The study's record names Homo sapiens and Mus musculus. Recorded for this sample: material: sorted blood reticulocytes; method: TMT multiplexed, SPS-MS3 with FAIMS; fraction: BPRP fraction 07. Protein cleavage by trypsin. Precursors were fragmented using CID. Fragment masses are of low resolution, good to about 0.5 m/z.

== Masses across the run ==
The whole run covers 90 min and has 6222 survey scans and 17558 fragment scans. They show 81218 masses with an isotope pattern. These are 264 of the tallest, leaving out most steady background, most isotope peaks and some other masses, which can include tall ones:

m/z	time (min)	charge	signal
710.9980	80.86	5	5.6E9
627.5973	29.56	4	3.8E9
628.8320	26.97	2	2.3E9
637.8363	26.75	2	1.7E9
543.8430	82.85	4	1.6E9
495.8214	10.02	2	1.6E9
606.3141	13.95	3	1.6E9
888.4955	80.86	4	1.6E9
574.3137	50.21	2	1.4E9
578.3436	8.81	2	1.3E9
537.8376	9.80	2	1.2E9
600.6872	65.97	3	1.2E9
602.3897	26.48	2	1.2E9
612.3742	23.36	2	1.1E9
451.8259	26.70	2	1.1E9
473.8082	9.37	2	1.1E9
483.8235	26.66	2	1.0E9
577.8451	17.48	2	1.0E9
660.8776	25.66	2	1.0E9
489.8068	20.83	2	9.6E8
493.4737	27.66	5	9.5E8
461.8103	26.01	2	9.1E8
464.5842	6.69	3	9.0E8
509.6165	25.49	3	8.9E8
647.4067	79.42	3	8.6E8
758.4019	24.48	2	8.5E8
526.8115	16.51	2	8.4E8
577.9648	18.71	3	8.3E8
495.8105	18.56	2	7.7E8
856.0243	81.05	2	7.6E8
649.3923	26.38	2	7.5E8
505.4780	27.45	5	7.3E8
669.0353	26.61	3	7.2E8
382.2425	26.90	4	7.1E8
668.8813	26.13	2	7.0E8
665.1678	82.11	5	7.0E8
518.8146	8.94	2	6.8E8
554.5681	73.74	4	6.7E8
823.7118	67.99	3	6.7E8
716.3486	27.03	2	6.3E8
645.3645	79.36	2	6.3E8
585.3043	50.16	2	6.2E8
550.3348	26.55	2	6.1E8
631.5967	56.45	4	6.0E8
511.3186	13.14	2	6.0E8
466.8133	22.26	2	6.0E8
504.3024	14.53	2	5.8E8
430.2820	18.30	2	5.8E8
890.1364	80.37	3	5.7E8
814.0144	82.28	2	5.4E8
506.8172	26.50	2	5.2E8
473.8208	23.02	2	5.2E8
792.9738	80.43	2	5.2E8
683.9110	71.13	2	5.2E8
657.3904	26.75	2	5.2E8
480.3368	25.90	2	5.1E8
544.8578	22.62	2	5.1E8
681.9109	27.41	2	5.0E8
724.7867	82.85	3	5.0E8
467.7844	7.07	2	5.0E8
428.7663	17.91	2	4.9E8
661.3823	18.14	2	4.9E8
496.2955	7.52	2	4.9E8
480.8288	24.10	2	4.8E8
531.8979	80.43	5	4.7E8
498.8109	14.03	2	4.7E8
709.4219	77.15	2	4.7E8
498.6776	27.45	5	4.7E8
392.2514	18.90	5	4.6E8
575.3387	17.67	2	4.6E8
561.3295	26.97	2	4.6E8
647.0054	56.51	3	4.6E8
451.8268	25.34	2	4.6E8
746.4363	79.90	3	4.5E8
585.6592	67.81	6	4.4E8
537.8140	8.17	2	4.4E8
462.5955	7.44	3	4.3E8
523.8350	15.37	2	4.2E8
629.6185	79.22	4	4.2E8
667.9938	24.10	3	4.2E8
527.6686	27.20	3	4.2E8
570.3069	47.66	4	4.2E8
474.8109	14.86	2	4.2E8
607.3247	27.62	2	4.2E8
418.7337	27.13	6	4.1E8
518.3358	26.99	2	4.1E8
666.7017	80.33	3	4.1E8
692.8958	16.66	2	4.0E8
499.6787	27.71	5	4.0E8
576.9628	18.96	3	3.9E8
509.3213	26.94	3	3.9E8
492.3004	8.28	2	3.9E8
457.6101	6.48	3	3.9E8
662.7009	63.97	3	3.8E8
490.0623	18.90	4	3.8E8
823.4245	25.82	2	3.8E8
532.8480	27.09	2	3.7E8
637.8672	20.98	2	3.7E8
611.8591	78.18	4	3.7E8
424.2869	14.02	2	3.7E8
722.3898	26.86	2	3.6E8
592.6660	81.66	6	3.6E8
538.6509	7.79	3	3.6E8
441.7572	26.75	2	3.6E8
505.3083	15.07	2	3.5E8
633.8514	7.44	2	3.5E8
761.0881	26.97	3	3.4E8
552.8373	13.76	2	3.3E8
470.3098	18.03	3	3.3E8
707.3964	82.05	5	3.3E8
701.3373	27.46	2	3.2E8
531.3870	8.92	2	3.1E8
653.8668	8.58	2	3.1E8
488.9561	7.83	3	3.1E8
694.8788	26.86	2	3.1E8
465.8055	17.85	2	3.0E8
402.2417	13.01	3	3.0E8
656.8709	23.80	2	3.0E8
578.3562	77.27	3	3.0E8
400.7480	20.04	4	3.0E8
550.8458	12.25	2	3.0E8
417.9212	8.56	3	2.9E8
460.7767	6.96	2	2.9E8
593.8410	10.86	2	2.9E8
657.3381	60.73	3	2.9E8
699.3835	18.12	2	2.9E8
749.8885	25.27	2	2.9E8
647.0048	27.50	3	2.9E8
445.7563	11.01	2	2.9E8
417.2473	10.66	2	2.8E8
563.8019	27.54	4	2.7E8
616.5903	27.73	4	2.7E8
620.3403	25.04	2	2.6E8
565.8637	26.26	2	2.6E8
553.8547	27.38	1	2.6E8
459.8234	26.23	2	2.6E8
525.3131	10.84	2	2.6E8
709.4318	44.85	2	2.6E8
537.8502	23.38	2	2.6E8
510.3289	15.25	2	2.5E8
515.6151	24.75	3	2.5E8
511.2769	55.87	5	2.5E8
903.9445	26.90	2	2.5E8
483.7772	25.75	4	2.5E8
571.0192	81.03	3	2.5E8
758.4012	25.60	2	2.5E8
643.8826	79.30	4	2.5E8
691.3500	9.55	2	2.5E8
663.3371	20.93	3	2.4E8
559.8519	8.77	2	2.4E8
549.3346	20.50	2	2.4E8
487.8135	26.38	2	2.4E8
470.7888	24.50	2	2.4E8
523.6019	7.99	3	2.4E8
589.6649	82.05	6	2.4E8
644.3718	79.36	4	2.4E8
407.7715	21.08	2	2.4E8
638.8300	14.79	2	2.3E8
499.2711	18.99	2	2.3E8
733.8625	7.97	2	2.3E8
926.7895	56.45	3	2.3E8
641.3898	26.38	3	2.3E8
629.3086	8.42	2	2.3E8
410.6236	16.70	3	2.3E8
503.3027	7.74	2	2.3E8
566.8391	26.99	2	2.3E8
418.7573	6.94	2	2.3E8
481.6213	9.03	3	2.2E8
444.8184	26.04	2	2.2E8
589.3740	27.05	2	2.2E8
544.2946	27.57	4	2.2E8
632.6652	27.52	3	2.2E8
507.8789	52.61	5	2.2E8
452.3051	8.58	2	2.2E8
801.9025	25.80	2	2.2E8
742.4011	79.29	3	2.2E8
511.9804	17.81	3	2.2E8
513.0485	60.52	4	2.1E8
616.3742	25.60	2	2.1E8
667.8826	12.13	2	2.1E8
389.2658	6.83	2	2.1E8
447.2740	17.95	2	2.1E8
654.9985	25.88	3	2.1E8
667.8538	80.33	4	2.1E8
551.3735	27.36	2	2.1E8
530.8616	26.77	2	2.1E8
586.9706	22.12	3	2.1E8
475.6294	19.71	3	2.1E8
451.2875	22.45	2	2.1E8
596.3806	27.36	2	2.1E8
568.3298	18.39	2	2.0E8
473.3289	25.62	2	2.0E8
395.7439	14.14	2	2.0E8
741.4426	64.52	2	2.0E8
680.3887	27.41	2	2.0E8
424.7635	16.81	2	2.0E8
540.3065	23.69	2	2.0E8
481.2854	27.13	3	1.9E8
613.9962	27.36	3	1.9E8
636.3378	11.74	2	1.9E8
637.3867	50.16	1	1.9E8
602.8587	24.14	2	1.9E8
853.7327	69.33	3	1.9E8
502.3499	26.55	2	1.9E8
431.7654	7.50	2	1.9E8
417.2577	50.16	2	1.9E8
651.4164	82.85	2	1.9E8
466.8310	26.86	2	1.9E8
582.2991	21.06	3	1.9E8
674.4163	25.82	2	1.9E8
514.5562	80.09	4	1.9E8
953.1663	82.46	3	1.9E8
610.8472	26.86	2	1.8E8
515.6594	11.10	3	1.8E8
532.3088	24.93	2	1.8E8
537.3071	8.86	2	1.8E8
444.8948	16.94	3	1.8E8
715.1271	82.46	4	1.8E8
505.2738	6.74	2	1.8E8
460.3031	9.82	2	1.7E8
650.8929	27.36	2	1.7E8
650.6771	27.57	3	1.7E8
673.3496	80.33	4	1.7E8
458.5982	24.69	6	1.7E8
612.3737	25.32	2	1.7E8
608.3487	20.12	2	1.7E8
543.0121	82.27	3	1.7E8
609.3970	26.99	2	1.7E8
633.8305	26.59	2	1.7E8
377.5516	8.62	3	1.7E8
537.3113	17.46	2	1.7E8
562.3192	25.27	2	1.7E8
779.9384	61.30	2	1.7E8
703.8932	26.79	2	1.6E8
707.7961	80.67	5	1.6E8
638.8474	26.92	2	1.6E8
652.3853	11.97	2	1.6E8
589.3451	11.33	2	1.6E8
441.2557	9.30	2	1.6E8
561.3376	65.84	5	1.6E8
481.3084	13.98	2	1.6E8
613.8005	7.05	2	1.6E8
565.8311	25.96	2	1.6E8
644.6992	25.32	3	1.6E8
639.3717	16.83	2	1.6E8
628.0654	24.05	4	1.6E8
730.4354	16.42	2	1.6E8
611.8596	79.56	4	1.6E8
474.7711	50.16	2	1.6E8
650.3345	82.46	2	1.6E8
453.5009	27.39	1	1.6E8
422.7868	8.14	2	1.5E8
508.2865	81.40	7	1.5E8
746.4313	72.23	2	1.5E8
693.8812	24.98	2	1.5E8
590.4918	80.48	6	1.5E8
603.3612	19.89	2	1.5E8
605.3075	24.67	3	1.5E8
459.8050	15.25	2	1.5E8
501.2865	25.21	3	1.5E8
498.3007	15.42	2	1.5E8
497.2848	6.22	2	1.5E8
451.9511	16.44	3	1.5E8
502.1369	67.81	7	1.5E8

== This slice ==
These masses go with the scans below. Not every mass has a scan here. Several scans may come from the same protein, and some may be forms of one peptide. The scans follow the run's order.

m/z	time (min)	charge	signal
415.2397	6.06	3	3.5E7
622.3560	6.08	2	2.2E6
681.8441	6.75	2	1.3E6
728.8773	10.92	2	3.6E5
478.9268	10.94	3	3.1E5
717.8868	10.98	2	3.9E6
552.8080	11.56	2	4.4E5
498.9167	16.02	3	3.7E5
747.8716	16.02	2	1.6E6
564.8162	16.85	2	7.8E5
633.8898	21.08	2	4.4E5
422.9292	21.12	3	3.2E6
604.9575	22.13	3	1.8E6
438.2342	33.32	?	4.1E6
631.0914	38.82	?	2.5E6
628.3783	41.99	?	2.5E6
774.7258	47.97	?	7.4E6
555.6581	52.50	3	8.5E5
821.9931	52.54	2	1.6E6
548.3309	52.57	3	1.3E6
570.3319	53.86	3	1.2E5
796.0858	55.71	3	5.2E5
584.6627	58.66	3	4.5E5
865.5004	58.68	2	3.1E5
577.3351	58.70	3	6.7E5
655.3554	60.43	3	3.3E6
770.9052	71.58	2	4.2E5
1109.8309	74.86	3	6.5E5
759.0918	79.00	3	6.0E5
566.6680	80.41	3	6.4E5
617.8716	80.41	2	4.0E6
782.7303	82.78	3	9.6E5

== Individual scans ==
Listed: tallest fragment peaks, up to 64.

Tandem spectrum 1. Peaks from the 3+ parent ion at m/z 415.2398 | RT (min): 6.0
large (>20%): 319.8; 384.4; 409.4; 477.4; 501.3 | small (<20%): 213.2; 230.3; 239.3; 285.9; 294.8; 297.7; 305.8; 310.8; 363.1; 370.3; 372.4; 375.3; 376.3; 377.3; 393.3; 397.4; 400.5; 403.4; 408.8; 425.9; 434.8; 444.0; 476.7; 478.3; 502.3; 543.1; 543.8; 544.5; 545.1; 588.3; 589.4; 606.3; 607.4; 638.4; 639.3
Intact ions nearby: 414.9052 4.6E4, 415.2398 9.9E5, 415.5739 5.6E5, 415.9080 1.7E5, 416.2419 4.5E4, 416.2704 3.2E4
Proposed peptides:
#1 (tmt)-AAEHETK(tmt)	0.98
Protein: Equilibrative nucleobase transporter 1 (Slc43a3, A2AVZ9)
Fragment assignments: 319.8 is b4^2+, 376.3 is y1, 377.3 is y1 M+1, 384.4 is b5^2+, 409.4 is precursor-18^3+, 425.9 is b6-18^2+, 434.8 is b6^2+, 477.4 is y2, 478.3 is y2 M+1, 501.3 is b3, 502.3 is b3 M+1, 588.3 is y3-18, 606.3 is y3, 607.4 is y3 M+1, 638.4 is b4, 639.3 is b4 M+1

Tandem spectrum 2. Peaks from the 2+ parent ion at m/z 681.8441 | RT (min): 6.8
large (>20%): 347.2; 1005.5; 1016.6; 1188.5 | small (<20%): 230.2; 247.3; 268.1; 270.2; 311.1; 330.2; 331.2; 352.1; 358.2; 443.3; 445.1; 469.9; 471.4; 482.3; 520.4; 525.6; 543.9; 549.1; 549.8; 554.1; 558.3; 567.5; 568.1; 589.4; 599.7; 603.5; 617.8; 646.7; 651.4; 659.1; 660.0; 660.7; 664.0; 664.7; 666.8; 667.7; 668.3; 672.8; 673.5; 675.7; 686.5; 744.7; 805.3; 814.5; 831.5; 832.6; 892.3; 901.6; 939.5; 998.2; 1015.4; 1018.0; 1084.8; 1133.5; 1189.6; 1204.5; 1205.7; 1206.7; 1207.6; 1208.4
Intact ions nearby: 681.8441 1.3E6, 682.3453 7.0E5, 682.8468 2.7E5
Proposed peptides:
#1 (tmt)-QLSQQSDGDR	0.99
Protein: Exocyst complex component 8 (Exoc8, Q6PGF7)
Fragment assignments: 347.2 is y3, 358.2 is b1, 443.3 is a2, 471.4 is b2, 558.3 is b3, 668.3 is b4-18, 672.8 is precursor-18^2+, 686.5 is b4, 805.3 is y7, 814.5 is b5, 892.3 is y8, 901.6 is b6, 1005.5 is y9, 1016.6 is b7, 1188.5 is b9, 1189.6 is b9 M+1

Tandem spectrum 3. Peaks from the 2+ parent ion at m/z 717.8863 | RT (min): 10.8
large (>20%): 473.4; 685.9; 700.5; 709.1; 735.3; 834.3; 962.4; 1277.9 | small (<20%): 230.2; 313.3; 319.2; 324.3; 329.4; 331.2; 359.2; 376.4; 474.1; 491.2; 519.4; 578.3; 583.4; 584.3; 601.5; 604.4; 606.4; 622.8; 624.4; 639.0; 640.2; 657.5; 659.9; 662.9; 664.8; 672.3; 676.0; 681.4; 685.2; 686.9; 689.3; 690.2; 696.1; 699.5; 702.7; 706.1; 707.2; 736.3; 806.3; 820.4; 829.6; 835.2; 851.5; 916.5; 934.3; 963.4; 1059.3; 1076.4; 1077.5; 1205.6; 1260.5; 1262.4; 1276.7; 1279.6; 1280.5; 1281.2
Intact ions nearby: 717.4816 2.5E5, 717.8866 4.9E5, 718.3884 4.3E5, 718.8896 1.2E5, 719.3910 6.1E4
Proposed peptides:
#1 (tmt)-EC(cam)SEVQPK(tmt)	0.99
Protein: NADH dehydrogenase [ubiquinone] 1 alpha subcomplex subunit 2 (Ndufa2, Q9CQ75)
Fragment assignments: 331.2 is a1, 376.4 is y1, 473.4 is y2, 491.2 is a2, 519.4 is b2, 578.3 is a3, 583.4 is y3-18, 584.3 is y3-17, 601.5 is y3, 606.4 is b3, 700.5 is y4, 709.1 is precursor-18^2+, 735.3 is b4, 736.3 is b4 M+1, 829.6 is y5, 834.3 is b5, 835.2 is b5 M+1, 916.5 is y6, 962.4 is b6, 963.4 is b6 M+1, 1076.4 is y7, 1077.5 is y7 M+1

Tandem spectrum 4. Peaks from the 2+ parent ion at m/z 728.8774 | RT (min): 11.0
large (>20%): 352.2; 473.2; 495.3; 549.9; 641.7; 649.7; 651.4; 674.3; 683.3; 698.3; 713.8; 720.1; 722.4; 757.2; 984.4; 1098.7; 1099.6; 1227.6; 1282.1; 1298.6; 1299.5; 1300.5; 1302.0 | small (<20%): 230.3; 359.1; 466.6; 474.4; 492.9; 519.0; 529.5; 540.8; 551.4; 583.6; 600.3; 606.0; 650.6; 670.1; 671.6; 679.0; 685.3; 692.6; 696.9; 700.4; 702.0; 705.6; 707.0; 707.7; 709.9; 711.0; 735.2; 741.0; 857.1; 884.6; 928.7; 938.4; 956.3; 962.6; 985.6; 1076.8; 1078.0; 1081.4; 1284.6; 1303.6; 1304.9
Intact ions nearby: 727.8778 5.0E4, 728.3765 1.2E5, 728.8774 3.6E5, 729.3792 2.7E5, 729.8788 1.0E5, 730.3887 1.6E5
Against scan 3, the neutral mass is about 21.98 Da heavier. Recurring here: that scan's b2, b3, y2 and y4. Shifted by that mass: scan 3's b4 to 757.2, b6 to 984.4, y6 to 938.4, y7 to 1098.7.
Proposed peptides:
#1 (tmt)-EC(cam)SEVQPK(tmt) with a sodium ion in place of a proton (+21.982 Da); the site is not settled	0.90
Protein: NADH dehydrogenase [ubiquinone] 1 alpha subcomplex subunit 2 (Ndufa2, Q9CQ75)
Fragment assignments: 359.1 is b1, 473.2 is y2, 474.4 is y2 M+1, 519.0 is b2, 540.8 is y7-18^2+, 549.9 is y7^2+, 606.0 is b3, 700.4 is y4, 720.1 is precursor-18^2+, 757.2 is b4, 938.4 is y6, 984.4 is b6, 1081.4 is b7, 1098.7 is y7, 1099.6 is y7 M+1

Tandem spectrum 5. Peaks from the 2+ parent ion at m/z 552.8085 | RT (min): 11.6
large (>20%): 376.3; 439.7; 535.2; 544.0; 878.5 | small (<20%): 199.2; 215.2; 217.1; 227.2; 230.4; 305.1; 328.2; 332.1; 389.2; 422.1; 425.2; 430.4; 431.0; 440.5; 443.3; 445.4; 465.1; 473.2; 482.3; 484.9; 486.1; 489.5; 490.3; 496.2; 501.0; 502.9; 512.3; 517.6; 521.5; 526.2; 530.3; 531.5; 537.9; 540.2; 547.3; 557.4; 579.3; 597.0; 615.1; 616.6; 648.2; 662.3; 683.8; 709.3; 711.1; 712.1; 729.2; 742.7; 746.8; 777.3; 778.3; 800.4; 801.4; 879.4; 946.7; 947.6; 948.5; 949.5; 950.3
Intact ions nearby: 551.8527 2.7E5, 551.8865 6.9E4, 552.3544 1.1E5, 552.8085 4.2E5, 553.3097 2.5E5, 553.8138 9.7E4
Proposed peptides:
#1 LLTDDGNK(tmt)	0.99
Protein: 26S proteasome non-ATPase regulatory subunit 2 (Psmd2, Q8VDM4)
Fragment assignments: 199.2 is a2, 227.2 is b2, 328.2 is b3, 376.3 is y1, 425.2 is b4-18, 431.0 is y6-18^2+, 439.7 is y6^2+, 443.3 is b4, 490.3 is y2, 530.3 is y3-17 or a5, 540.2 is b5-18, 544.0 is precursor-18^2+, 547.3 is y3, 662.3 is y4, 729.2 is b7, 777.3 is y5, 778.3 is y5 M+1, 878.5 is y6, 879.4 is y6 M+1

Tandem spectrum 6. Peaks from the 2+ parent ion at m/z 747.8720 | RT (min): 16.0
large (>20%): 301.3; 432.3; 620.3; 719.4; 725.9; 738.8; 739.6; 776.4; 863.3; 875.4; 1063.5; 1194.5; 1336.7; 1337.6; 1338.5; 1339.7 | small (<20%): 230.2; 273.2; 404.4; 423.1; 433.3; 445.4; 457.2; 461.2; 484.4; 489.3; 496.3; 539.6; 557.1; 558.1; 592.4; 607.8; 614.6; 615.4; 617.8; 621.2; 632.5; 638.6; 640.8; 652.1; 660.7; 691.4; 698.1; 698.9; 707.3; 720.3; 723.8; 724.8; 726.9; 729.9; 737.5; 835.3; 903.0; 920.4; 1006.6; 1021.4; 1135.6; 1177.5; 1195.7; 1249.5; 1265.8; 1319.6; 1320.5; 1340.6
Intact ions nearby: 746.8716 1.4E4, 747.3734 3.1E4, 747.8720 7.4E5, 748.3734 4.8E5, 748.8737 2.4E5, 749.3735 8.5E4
Proposed peptides:
#1 (tmt)-AMGMVGSGTNNAR	0.99
Protein: 26S proteasome non-ATPase regulatory subunit 2 (Psmd2, Q8VDM4)
Fragment assignments: 273.2 is a1, 301.3 is b1, 404.4 is a2, 432.3 is b2, 433.3 is b2 M+1, 457.2 is y4-17, 461.2 is a3, 489.3 is b3, 592.4 is a4, 620.3 is b4, 621.2 is b4 M+1, 632.5 is y6, 691.4 is a5, 719.4 is b5 or y7, 738.8 is precursor-18^2+, 776.4 is y8, 863.3 is b7, 875.4 is y9, 920.4 is b8, 1006.6 is y10, 1021.4 is b9, 1063.5 is y11, 1135.6 is b10, 1177.5 is y12-17, 1194.5 is y12, 1249.5 is b11, 1320.5 is b12

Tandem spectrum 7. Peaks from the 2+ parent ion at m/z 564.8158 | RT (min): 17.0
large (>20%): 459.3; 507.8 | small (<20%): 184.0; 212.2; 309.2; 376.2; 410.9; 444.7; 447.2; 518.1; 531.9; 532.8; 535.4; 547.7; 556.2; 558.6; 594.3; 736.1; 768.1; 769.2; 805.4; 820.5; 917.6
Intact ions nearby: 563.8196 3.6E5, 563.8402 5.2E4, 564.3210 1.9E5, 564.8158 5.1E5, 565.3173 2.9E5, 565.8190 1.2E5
Proposed peptides:
#1 NPPPEFAK(tmt)	0.99
Protein: Importin subunit alpha-7 (Kpna6, O35345)
Fragment assignments: 376.2 is y1, 447.2 is y2, 459.3 is y6^2+, 507.8 is y7^2+, 535.4 is b5, 556.2 is precursor-18^2+, 820.5 is y5, 917.6 is y6

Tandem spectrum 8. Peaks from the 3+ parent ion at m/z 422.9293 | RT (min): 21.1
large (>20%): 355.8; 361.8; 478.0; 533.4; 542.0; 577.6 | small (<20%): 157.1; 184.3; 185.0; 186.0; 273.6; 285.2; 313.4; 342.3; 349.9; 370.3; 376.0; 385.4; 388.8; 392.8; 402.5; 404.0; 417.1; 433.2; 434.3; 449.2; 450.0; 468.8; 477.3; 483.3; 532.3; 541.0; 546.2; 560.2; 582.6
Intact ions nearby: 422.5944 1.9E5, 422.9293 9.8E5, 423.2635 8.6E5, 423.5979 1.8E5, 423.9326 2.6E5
Proposed peptides:
#1 LAQGLTHLGK(tmt)	0.99
Protein: 26S proteasome non-ATPase regulatory subunit 2 (Psmd2, Q8VDM4)
Fragment assignments: 185.0 is b2, 285.2 is a3, 370.3 is b4, 385.4 is y9^3+, 392.8 is y5^2+, 417.1 is precursor-18^3+, 433.2 is y2, 434.3 is y2 M+1, 449.2 is y6^2+, 478.0 is y7^2+, 542.0 is y8^2+, 577.6 is y9^2+

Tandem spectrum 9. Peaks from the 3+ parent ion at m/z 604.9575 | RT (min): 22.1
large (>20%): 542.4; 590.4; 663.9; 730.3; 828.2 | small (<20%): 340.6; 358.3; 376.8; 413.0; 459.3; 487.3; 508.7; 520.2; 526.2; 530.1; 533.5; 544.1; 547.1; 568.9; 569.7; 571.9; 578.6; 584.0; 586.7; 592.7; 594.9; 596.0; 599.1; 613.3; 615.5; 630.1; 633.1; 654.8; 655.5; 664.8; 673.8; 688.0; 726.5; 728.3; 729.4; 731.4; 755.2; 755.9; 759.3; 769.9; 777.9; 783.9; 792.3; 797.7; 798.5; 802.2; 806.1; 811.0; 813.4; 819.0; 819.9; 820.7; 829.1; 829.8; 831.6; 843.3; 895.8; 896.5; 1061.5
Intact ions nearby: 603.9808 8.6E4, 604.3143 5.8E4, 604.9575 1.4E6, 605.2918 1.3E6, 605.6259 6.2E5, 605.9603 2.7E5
Proposed peptides: no reliable match

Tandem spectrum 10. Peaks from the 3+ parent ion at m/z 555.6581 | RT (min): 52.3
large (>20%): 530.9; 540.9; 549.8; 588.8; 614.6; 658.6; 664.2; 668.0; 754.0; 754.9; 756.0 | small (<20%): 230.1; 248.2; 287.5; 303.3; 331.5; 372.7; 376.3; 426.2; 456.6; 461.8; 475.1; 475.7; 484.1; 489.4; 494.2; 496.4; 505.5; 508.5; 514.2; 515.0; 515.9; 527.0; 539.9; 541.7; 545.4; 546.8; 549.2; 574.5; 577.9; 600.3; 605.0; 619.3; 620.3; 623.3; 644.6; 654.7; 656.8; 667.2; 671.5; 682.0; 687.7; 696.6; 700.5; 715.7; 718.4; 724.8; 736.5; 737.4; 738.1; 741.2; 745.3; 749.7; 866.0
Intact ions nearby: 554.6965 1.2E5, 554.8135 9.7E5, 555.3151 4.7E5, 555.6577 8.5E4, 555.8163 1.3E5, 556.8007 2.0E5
Proposed peptides:
#1 (tmt)-TPSASAALPELK(tmt) + a sodium ion in place of a proton (+21.982 Da) (site open)	0.75
Protein: Nicotinamide/nicotinic acid mononucleotide adenylyltransferase 3 (Nmnat3, Q99JR6), if the peptide is right
Fragment assignments: 303.3 is a1, 376.3 is y1, 489.4 is y2, 549.8 is precursor-18^3+, 588.8 is b10^2+, 619.3 is y10^2+, 668.0 is y11^2+

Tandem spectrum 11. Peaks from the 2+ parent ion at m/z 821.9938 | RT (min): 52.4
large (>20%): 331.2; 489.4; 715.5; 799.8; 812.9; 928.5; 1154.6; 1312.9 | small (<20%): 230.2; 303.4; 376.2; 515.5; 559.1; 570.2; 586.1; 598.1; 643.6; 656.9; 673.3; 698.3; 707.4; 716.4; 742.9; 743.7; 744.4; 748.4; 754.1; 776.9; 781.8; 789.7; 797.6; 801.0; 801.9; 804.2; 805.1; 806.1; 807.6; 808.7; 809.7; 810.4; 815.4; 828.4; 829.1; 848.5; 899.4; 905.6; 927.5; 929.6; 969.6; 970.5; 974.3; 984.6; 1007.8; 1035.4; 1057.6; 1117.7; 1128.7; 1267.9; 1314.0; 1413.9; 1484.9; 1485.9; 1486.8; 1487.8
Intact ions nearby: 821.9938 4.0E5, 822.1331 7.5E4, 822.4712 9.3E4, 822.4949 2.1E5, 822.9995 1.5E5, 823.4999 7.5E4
Proposed peptides:
#1 (tmt)-TPSASAALPELK(tmt)	0.99
Protein: Nicotinamide/nicotinic acid mononucleotide adenylyltransferase 3 (Nmnat3, Q99JR6)
Fragment assignments: 303.4 is a1, 331.2 is b1, 376.2 is y1, 489.4 is y2, 515.5 is b3, 586.1 is b4, 656.9 is y11^2+, 673.3 is b5, 698.3 is y4-17, 715.5 is y4, 716.4 is y4 M+1, 744.4 is b6, 797.6 is b7-18, 810.4 is y5-18, 812.9 is precursor-18^2+, 815.4 is b7, 828.4 is y5, 899.4 is y6, 928.5 is b8, 929.6 is b8 M+1, 970.5 is y7, 1057.6 is y8, 1128.7 is y9, 1154.6 is b10, 1312.9 is y11, 1314.0 is y11 M+1

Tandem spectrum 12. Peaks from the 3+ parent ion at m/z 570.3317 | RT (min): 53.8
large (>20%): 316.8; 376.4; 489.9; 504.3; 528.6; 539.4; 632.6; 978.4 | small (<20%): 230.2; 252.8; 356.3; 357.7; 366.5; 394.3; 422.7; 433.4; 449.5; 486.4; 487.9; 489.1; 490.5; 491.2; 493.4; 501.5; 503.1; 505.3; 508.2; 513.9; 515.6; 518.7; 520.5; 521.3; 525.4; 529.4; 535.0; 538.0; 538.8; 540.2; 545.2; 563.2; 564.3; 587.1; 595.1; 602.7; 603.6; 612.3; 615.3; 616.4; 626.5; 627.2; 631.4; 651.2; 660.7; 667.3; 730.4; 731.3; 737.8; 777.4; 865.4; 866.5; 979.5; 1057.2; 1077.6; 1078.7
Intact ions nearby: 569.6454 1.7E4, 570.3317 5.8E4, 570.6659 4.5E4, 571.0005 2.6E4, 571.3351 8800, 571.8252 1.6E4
Proposed peptides:
#1 (tmt)-C(cam)LYAQLVQQK(tmt)	0.99
Protein: Protein ecdysoneless homolog (Ecd, Q9CS74)
Fragment assignments: 252.8 is y2^2+, 316.8 is y3^2+, 376.4 is y1, 422.7 is y5^2+, 433.4 is b5^2+, 489.9 is b6^2+, 504.3 is y2, 505.3 is y2 M+1, 539.4 is b7^2+, 632.6 is y3, 667.3 is b9^2+, 731.3 is y4, 865.4 is b5, 866.5 is b5 M+1, 978.4 is b6, 979.5 is b6 M+1, 1077.6 is b7, 1078.7 is b7 M+1

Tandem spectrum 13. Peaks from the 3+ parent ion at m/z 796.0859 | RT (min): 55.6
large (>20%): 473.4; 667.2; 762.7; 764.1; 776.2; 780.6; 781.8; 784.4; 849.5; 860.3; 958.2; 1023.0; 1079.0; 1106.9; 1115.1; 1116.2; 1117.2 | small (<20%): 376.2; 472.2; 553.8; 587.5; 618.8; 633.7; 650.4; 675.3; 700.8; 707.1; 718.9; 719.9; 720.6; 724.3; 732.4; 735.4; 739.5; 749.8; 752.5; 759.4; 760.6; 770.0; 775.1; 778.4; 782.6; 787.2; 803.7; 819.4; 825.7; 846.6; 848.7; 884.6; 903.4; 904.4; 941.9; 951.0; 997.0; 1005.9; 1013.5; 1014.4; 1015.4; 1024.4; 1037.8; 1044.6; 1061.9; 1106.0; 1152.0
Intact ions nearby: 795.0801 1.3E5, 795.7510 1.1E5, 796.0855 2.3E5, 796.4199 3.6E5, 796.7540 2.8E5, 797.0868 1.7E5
Proposed peptides: unassigned

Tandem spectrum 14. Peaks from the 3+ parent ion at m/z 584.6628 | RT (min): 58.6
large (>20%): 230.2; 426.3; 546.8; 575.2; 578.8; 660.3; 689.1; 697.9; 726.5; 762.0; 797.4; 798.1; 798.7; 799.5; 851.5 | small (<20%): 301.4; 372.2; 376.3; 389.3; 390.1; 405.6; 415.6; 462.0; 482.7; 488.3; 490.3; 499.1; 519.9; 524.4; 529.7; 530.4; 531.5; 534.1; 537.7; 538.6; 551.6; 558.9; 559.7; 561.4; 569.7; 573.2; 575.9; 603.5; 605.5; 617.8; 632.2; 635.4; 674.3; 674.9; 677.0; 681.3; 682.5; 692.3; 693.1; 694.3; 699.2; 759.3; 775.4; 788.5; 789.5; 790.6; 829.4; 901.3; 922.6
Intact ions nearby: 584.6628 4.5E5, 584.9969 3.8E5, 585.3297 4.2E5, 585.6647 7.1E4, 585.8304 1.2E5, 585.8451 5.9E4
Proposed peptides:
#1 (tmt)-AVMEQIPEINK(tmt) with a sodium ion in place of a proton (+21.982 Da) (unlocalised)	0.90
Protein: Exportin-5 (Xpo5, Q924C1)
Fragment assignments: 301.4 is b1, 376.3 is y1, 426.3 is y5^2+, 482.7 is y6^2+, 490.3 is y2, 546.8 is y7^2+, 575.2 is b8^2+, 578.8 is precursor-18^3+, 603.5 is y3, 632.2 is b9^2+, 660.3 is b4, 677.0 is y9^2+, 689.1 is b10^2+, 726.5 is y10^2+, 788.5 is b5, 789.5 is b5 M+1, 851.5 is y5

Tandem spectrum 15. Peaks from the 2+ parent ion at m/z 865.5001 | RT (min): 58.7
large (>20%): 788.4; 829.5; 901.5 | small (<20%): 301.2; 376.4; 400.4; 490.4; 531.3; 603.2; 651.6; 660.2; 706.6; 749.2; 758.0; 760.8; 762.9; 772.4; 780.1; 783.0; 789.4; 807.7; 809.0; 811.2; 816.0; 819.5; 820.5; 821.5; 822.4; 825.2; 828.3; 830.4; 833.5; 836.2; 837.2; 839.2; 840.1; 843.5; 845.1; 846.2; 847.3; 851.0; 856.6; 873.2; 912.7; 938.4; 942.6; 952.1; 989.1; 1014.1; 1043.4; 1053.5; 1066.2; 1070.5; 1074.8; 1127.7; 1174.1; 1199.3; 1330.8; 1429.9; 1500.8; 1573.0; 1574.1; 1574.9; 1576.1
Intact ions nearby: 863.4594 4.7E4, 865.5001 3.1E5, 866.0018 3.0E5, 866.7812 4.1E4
Compared with scan 14, the neutral mass is about 21.98 Da lighter. Recurring here: that scan's b1, b4, b5, y1, y2 and y3. Shifted by that mass: that scan's y5 to 829.5.
Proposed peptides:
#1 (tmt)-AVMEQIPEINK(tmt)	0.99
Protein: Exportin-5 (Xpo5, Q924C1)
Fragment assignments: 301.2 is b1, 376.4 is y1, 400.4 is b2, 490.4 is y2, 531.3 is b3, 603.2 is y3, 660.2 is b4, 788.4 is b5, 789.4 is b5 M+1, 829.5 is y5, 830.4 is y5 M+1, 856.6 is precursor-18^2+, 901.5 is b6, 942.6 is y6, 1053.5 is y7-17, 1070.5 is y7, 1127.7 is b8, 1330.8 is y9, 1429.9 is y10

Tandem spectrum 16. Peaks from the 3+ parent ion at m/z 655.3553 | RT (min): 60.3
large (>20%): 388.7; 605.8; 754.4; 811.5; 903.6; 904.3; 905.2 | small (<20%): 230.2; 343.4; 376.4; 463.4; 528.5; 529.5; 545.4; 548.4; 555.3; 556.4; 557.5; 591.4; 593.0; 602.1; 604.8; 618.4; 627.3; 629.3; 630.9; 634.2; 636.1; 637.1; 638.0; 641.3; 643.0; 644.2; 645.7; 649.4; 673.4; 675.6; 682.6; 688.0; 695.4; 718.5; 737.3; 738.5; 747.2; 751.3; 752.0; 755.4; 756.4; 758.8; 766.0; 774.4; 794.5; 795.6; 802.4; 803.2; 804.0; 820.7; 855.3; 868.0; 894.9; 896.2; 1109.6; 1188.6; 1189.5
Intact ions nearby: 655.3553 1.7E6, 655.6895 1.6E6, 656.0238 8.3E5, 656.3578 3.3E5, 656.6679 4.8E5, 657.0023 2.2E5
Proposed peptides:
#1 (tmt)-LQGEVVAFDYQSK(tmt), carrying a sodium ion in place of a proton (+21.982 Da) at an undetermined site	0.90
Protein: Protein LSM12 (Lsm12, Q9D0R8)
Fragment assignments: 343.4 is b1, 376.4 is y1, 463.4 is y2, 555.3 is y7^2+, 591.4 is y3, 604.8 is y8^2+, 605.8 is b9^2+, 629.3 is a4, 649.4 is precursor-18^3+, 754.4 is y4, 755.4 is y4 M+1, 756.4 is b5, 811.5 is y12^2+, 1109.6 is y7

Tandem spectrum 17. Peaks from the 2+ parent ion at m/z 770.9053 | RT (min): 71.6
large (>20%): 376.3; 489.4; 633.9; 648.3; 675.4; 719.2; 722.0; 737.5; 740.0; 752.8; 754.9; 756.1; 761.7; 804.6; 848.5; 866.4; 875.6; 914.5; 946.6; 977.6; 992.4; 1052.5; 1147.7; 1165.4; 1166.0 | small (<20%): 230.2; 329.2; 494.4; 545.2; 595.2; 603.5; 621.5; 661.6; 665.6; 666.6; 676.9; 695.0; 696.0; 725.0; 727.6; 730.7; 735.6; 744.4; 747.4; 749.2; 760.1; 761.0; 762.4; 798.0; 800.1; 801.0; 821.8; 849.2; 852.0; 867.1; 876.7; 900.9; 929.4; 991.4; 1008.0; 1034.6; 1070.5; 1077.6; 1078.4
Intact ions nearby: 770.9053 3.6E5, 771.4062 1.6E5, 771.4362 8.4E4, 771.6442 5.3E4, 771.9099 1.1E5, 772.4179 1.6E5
Proposed peptides:
#1 TSFQMAAEWLK(tmt)	0.99
Protein: Exportin-5 (Xpo5, Q924C1)
Fragment assignments: 376.3 is y1, 489.4 is y2, 603.5 is y8^2+, 648.3 is b6-18, 675.4 is y3, 676.9 is y9^2+, 761.7 is precursor-18^2+, 804.6 is y4, 848.5 is b8-18, 866.4 is b8, 875.6 is y5, 876.7 is y5 M+1, 946.6 is y6, 1052.5 is b9, 1077.6 is y7, 1165.4 is b10

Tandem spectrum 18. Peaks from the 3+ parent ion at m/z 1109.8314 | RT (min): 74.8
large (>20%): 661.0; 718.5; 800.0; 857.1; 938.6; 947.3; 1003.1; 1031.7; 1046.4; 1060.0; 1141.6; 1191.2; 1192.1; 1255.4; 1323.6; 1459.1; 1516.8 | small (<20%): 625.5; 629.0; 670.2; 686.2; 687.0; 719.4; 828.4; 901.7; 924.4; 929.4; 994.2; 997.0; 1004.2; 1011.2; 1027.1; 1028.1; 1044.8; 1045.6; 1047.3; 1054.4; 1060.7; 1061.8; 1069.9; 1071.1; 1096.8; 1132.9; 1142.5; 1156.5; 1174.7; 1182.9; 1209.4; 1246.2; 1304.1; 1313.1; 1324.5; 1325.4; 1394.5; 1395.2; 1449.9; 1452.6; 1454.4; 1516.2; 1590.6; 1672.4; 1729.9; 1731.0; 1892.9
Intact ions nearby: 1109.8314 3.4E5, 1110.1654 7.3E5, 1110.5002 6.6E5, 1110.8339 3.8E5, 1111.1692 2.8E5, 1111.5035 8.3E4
Proposed peptides:
#1 (tmt)-ATM(ox)K(tmt)DDLADYGGYEGGYVQDYEDFM	0.99
Protein: Eukaryotic translation initiation factor 3 subunit J-A (Eif3j1, Q3UGC7) (or a close relative)
Fragment assignments: 625.5 is b7^2+, 661.0 is b8^2+, 686.2 is y5-18, 718.5 is b9^2+, 800.0 is b10^2+, 828.4 is b11^2+, 857.1 is b12^2+, 938.6 is b13^2+, 947.3 is y7, 994.2 is b14-18^2+, 1003.1 is b14^2+, 1031.7 is b15^2+, 1046.4 is y8, 1047.3 is y8 M+1, 1060.0 is b16^2+, 1141.6 is b17^2+, 1191.2 is b18^2+, 1209.4 is y9, 1246.2 is b19-18^2+, 1255.4 is b19^2+, 1313.1 is b20^2+, 1323.6 is y11, 1324.5 is y11 M+1, 1394.5 is b21^2+, 1449.9 is b22-18^2+, 1452.6 is y12, 1459.1 is b22^2+, 1516.2 is b23^2+, 1729.9 is y15, 1731.0 is y15 M+1, 1892.9 is y16

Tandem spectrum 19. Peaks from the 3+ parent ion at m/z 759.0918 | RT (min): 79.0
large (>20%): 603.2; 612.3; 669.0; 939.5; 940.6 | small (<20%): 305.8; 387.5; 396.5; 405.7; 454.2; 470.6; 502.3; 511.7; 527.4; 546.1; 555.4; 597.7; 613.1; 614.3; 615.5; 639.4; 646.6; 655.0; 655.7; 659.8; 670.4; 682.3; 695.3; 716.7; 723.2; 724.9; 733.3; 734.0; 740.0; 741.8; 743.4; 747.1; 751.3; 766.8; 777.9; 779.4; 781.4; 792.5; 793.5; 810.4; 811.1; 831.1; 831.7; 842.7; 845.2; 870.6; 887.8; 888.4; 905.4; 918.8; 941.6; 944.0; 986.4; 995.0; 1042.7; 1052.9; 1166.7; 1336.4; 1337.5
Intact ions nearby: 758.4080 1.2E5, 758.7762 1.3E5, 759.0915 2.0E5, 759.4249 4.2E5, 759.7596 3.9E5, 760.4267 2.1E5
Proposed peptides:
#1 (tmt)-QHDLSPDSNLPVQLLTIR	0.99
Protein: E3 ubiquitin-protein ligase TM129 (Tmem129, Q8K304)
Fragment assignments: 502.3 is y4, 511.7 is b7^2+, 555.4 is b8^2+, 603.2 is b9-18^2+, 612.3 is b9^2+, 615.5 is y5, 669.0 is b10^2+, 723.2 is b4, 733.3 is y13^2+, 743.4 is y6, 810.4 is b5, 831.1 is b13^2+, 939.5 is y8, 940.6 is y8 M+1, 944.0 is b15^2+, 1166.7 is y10

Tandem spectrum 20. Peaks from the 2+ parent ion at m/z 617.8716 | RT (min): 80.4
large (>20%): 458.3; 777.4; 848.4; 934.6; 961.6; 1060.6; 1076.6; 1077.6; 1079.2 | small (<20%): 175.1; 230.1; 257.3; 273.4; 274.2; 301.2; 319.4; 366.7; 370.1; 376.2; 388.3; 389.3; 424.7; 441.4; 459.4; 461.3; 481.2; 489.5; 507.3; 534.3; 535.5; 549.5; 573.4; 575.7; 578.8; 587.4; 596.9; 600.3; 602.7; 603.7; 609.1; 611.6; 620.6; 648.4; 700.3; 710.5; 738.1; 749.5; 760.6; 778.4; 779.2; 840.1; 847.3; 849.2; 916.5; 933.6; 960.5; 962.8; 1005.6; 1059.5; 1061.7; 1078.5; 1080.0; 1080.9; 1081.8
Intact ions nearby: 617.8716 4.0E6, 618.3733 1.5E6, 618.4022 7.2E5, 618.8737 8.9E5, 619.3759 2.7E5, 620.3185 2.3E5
Proposed peptides:
#1 (tmt)-ASFLEALVR	0.99
Protein: Eukaryotic translation initiation factor 3 subunit J-A (Eif3j1, Q3UGC7) (or a close relative)
Fragment assignments: 175.1 is y1, 230.1 is y4^2+, 257.3 is y2-17, 273.4 is a1, 274.2 is y2, 301.2 is b1, 388.3 is b2, 424.7 is y7^2+, 458.3 is y4, 459.4 is y4 M+1, 507.3 is a3, 535.5 is b3, 587.4 is y5, 609.1 is precursor-18^2+, 648.4 is b4, 700.3 is y6, 749.5 is a5, 777.4 is b5, 778.4 is b5 M+1, 847.3 is y7, 848.4 is b6, 916.5 is y8-18, 933.6 is a7, 934.6 is y8, 961.6 is b7, 1060.6 is b8, 1061.7 is b8 M+1

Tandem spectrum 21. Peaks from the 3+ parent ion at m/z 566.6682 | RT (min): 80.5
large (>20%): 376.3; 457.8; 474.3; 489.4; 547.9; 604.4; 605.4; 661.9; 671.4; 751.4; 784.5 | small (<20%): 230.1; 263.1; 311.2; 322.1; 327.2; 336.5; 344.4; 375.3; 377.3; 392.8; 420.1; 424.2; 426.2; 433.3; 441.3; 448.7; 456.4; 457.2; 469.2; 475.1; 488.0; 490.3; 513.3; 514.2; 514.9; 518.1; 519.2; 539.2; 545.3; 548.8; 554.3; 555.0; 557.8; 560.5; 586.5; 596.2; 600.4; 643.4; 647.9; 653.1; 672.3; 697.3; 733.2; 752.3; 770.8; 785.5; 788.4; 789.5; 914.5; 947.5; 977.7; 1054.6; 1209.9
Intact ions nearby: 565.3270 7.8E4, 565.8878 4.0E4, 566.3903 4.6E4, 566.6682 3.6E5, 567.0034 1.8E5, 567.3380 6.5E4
Proposed peptides:
#1 (tmt)-VAISAIYM(ox)DLK(tmt)	0.99
Protein: Exopolyphosphatase PRUNE1 (Prune1, Q8BIW1)
Fragment assignments: 327.2 is b5-18^2+, 376.3 is y1, 377.3 is y1 M+1, 392.8 is b6^2+, 448.7 is y5-18^2+, 457.8 is y5^2+, 474.3 is b7^2+, 489.4 is y2, 490.3 is y2 M+1, 513.3 is b3, 547.9 is b8^2+, 586.5 is y3-18, 600.4 is b4, 604.4 is y3, 605.4 is b9^2+, 661.9 is b10^2+, 671.4 is b5, 672.3 is b5 M+1, 751.4 is y4, 752.3 is y4 M+1, 784.5 is b6, 785.5 is b6 M+1, 914.5 is y5, 947.5 is b7

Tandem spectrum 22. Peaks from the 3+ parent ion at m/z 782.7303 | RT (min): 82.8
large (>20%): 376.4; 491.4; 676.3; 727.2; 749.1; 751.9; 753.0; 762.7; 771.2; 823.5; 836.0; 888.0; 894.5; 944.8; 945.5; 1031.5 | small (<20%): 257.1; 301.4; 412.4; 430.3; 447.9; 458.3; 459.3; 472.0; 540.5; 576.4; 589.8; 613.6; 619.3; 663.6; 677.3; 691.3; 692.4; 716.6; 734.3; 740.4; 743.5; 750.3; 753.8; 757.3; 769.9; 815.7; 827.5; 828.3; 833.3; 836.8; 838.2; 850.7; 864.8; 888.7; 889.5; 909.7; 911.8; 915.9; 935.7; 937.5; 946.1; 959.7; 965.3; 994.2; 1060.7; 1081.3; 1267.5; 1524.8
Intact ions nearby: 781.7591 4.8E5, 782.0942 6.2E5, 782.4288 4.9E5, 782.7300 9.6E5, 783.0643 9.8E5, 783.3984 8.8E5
Proposed peptides:
#1 MNLASSFVNGFVNAAFGQDK(tmt)	0.99
Protein: 26S proteasome non-ATPase regulatory subunit 2 (Psmd2, Q8VDM4)
Fragment assignments: 376.4 is y1, 412.4 is y5^2+ or b4-18, 430.3 is b4, 447.9 is y6^2+, 491.4 is y2, 540.5 is y8^2+, 619.3 is y3, 663.6 is y10^2+, 676.3 is y4, 677.3 is y4 M+1, 691.3 is b13^2+, 727.2 is b14^2+, 734.3 is b7-17, 749.1 is y12^2+, 762.7 is b15^2+, 823.5 is y5, 836.0 is b16^2+, 864.8 is b17^2+, 894.5 is y6, 915.9 is y15^2+, 965.3 is y7, 1267.5 is b12

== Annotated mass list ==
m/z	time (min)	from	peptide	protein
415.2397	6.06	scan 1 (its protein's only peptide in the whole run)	(tmt)-AAEHETK(tmt)	Slc43a3 (rests on one peptide)
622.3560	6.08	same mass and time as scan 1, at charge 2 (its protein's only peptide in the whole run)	(tmt)-AAEHETK(tmt)	Slc43a3 (rests on one peptide)
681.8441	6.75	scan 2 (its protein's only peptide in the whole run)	(tmt)-QLSQQSDGDR	Exoc8 (rests on one peptide)
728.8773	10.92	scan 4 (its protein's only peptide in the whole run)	(tmt)-EC(cam)SEVQPK(tmt) with a sodium ion in place of a proton (+21.982 Da); the site is not settled	Ndufa2 (rests on one peptide)
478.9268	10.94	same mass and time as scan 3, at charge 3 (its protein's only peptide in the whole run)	(tmt)-EC(cam)SEVQPK(tmt)	Ndufa2 (rests on one peptide)
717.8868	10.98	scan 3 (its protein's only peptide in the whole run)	(tmt)-EC(cam)SEVQPK(tmt)	Ndufa2 (rests on one peptide)
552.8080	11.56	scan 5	LLTDDGNK(tmt)	Psmd2
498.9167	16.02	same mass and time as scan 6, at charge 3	(tmt)-AMGMVGSGTNNAR	Psmd2
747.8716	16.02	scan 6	(tmt)-AMGMVGSGTNNAR	Psmd2
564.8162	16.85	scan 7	NPPPEFAK(tmt)	Kpna6
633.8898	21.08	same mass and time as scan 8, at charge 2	LAQGLTHLGK(tmt)	Psmd2
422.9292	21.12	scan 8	LAQGLTHLGK(tmt)	Psmd2
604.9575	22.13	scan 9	not assigned	-
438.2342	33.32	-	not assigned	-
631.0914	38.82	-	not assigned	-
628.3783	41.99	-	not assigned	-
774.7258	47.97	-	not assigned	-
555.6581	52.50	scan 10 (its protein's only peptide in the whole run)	(tmt)-TPSASAALPELK(tmt), carrying a sodium ion in place of a proton (+21.982 Da) at an undetermined site (uncertain)	Nmnat3, if the peptide is right (rests on one peptide)
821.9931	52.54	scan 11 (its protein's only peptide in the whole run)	(tmt)-TPSASAALPELK(tmt)	Nmnat3 (rests on one peptide)
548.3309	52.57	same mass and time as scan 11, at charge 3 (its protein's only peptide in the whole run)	(tmt)-TPSASAALPELK(tmt)	Nmnat3 (rests on one peptide)
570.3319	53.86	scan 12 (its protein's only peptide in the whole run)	(tmt)-C(cam)LYAQLVQQK(tmt)	Ecd (rests on one peptide)
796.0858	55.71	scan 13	not assigned	-
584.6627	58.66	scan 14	(tmt)-AVMEQIPEINK(tmt) with a sodium ion in place of a proton (+21.982 Da) (unlocalised)	Xpo5
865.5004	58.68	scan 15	(tmt)-AVMEQIPEINK(tmt)	Xpo5
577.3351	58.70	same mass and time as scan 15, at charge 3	(tmt)-AVMEQIPEINK(tmt)	Xpo5
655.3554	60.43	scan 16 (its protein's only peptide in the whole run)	(tmt)-LQGEVVAFDYQSK(tmt) and a sodium ion in place of a proton (+21.982 Da), position not fixed by the fragments	Lsm12 (rests on one peptide)
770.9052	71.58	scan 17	TSFQMAAEWLK(tmt)	Xpo5
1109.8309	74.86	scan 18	(tmt)-ATM(ox)K(tmt)DDLADYGGYEGGYVQDYEDFM	Eif3j1 (or a close relative)
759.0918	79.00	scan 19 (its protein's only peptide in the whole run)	(tmt)-QHDLSPDSNLPVQLLTIR	Tmem129 (rests on one peptide)
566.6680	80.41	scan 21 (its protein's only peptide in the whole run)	(tmt)-VAISAIYM(ox)DLK(tmt)	Prune1 (rests on one peptide)
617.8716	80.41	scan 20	(tmt)-ASFLEALVR	Eif3j1 (or a close relative)
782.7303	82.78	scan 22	MNLASSFVNGFVNAAFGQDK(tmt)	Psmd2

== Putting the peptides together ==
- Scans 5, 6, 8 and 22: 4 peptides of 26S proteasome non-ATPase regulatory subunit 2 (Psmd2, Q8VDM4). These scans cover residues 370-397, 728-740 and 764-773 of its 908 residues.
- Scans 14, 15 and 17: 2 peptides of Exportin-5 (Xpo5, Q924C1). These scans cover residues 457-467 and 1113-1123 of its 1204 residues.
- Scans 18 and 20: 2 peptides of Eukaryotic translation initiation factor 3 subunit J-A (Eif3j1, Q3UGC7). These scans cover residues 180-188 and 237-261 of its 261 residues. Each could also come from a close relative.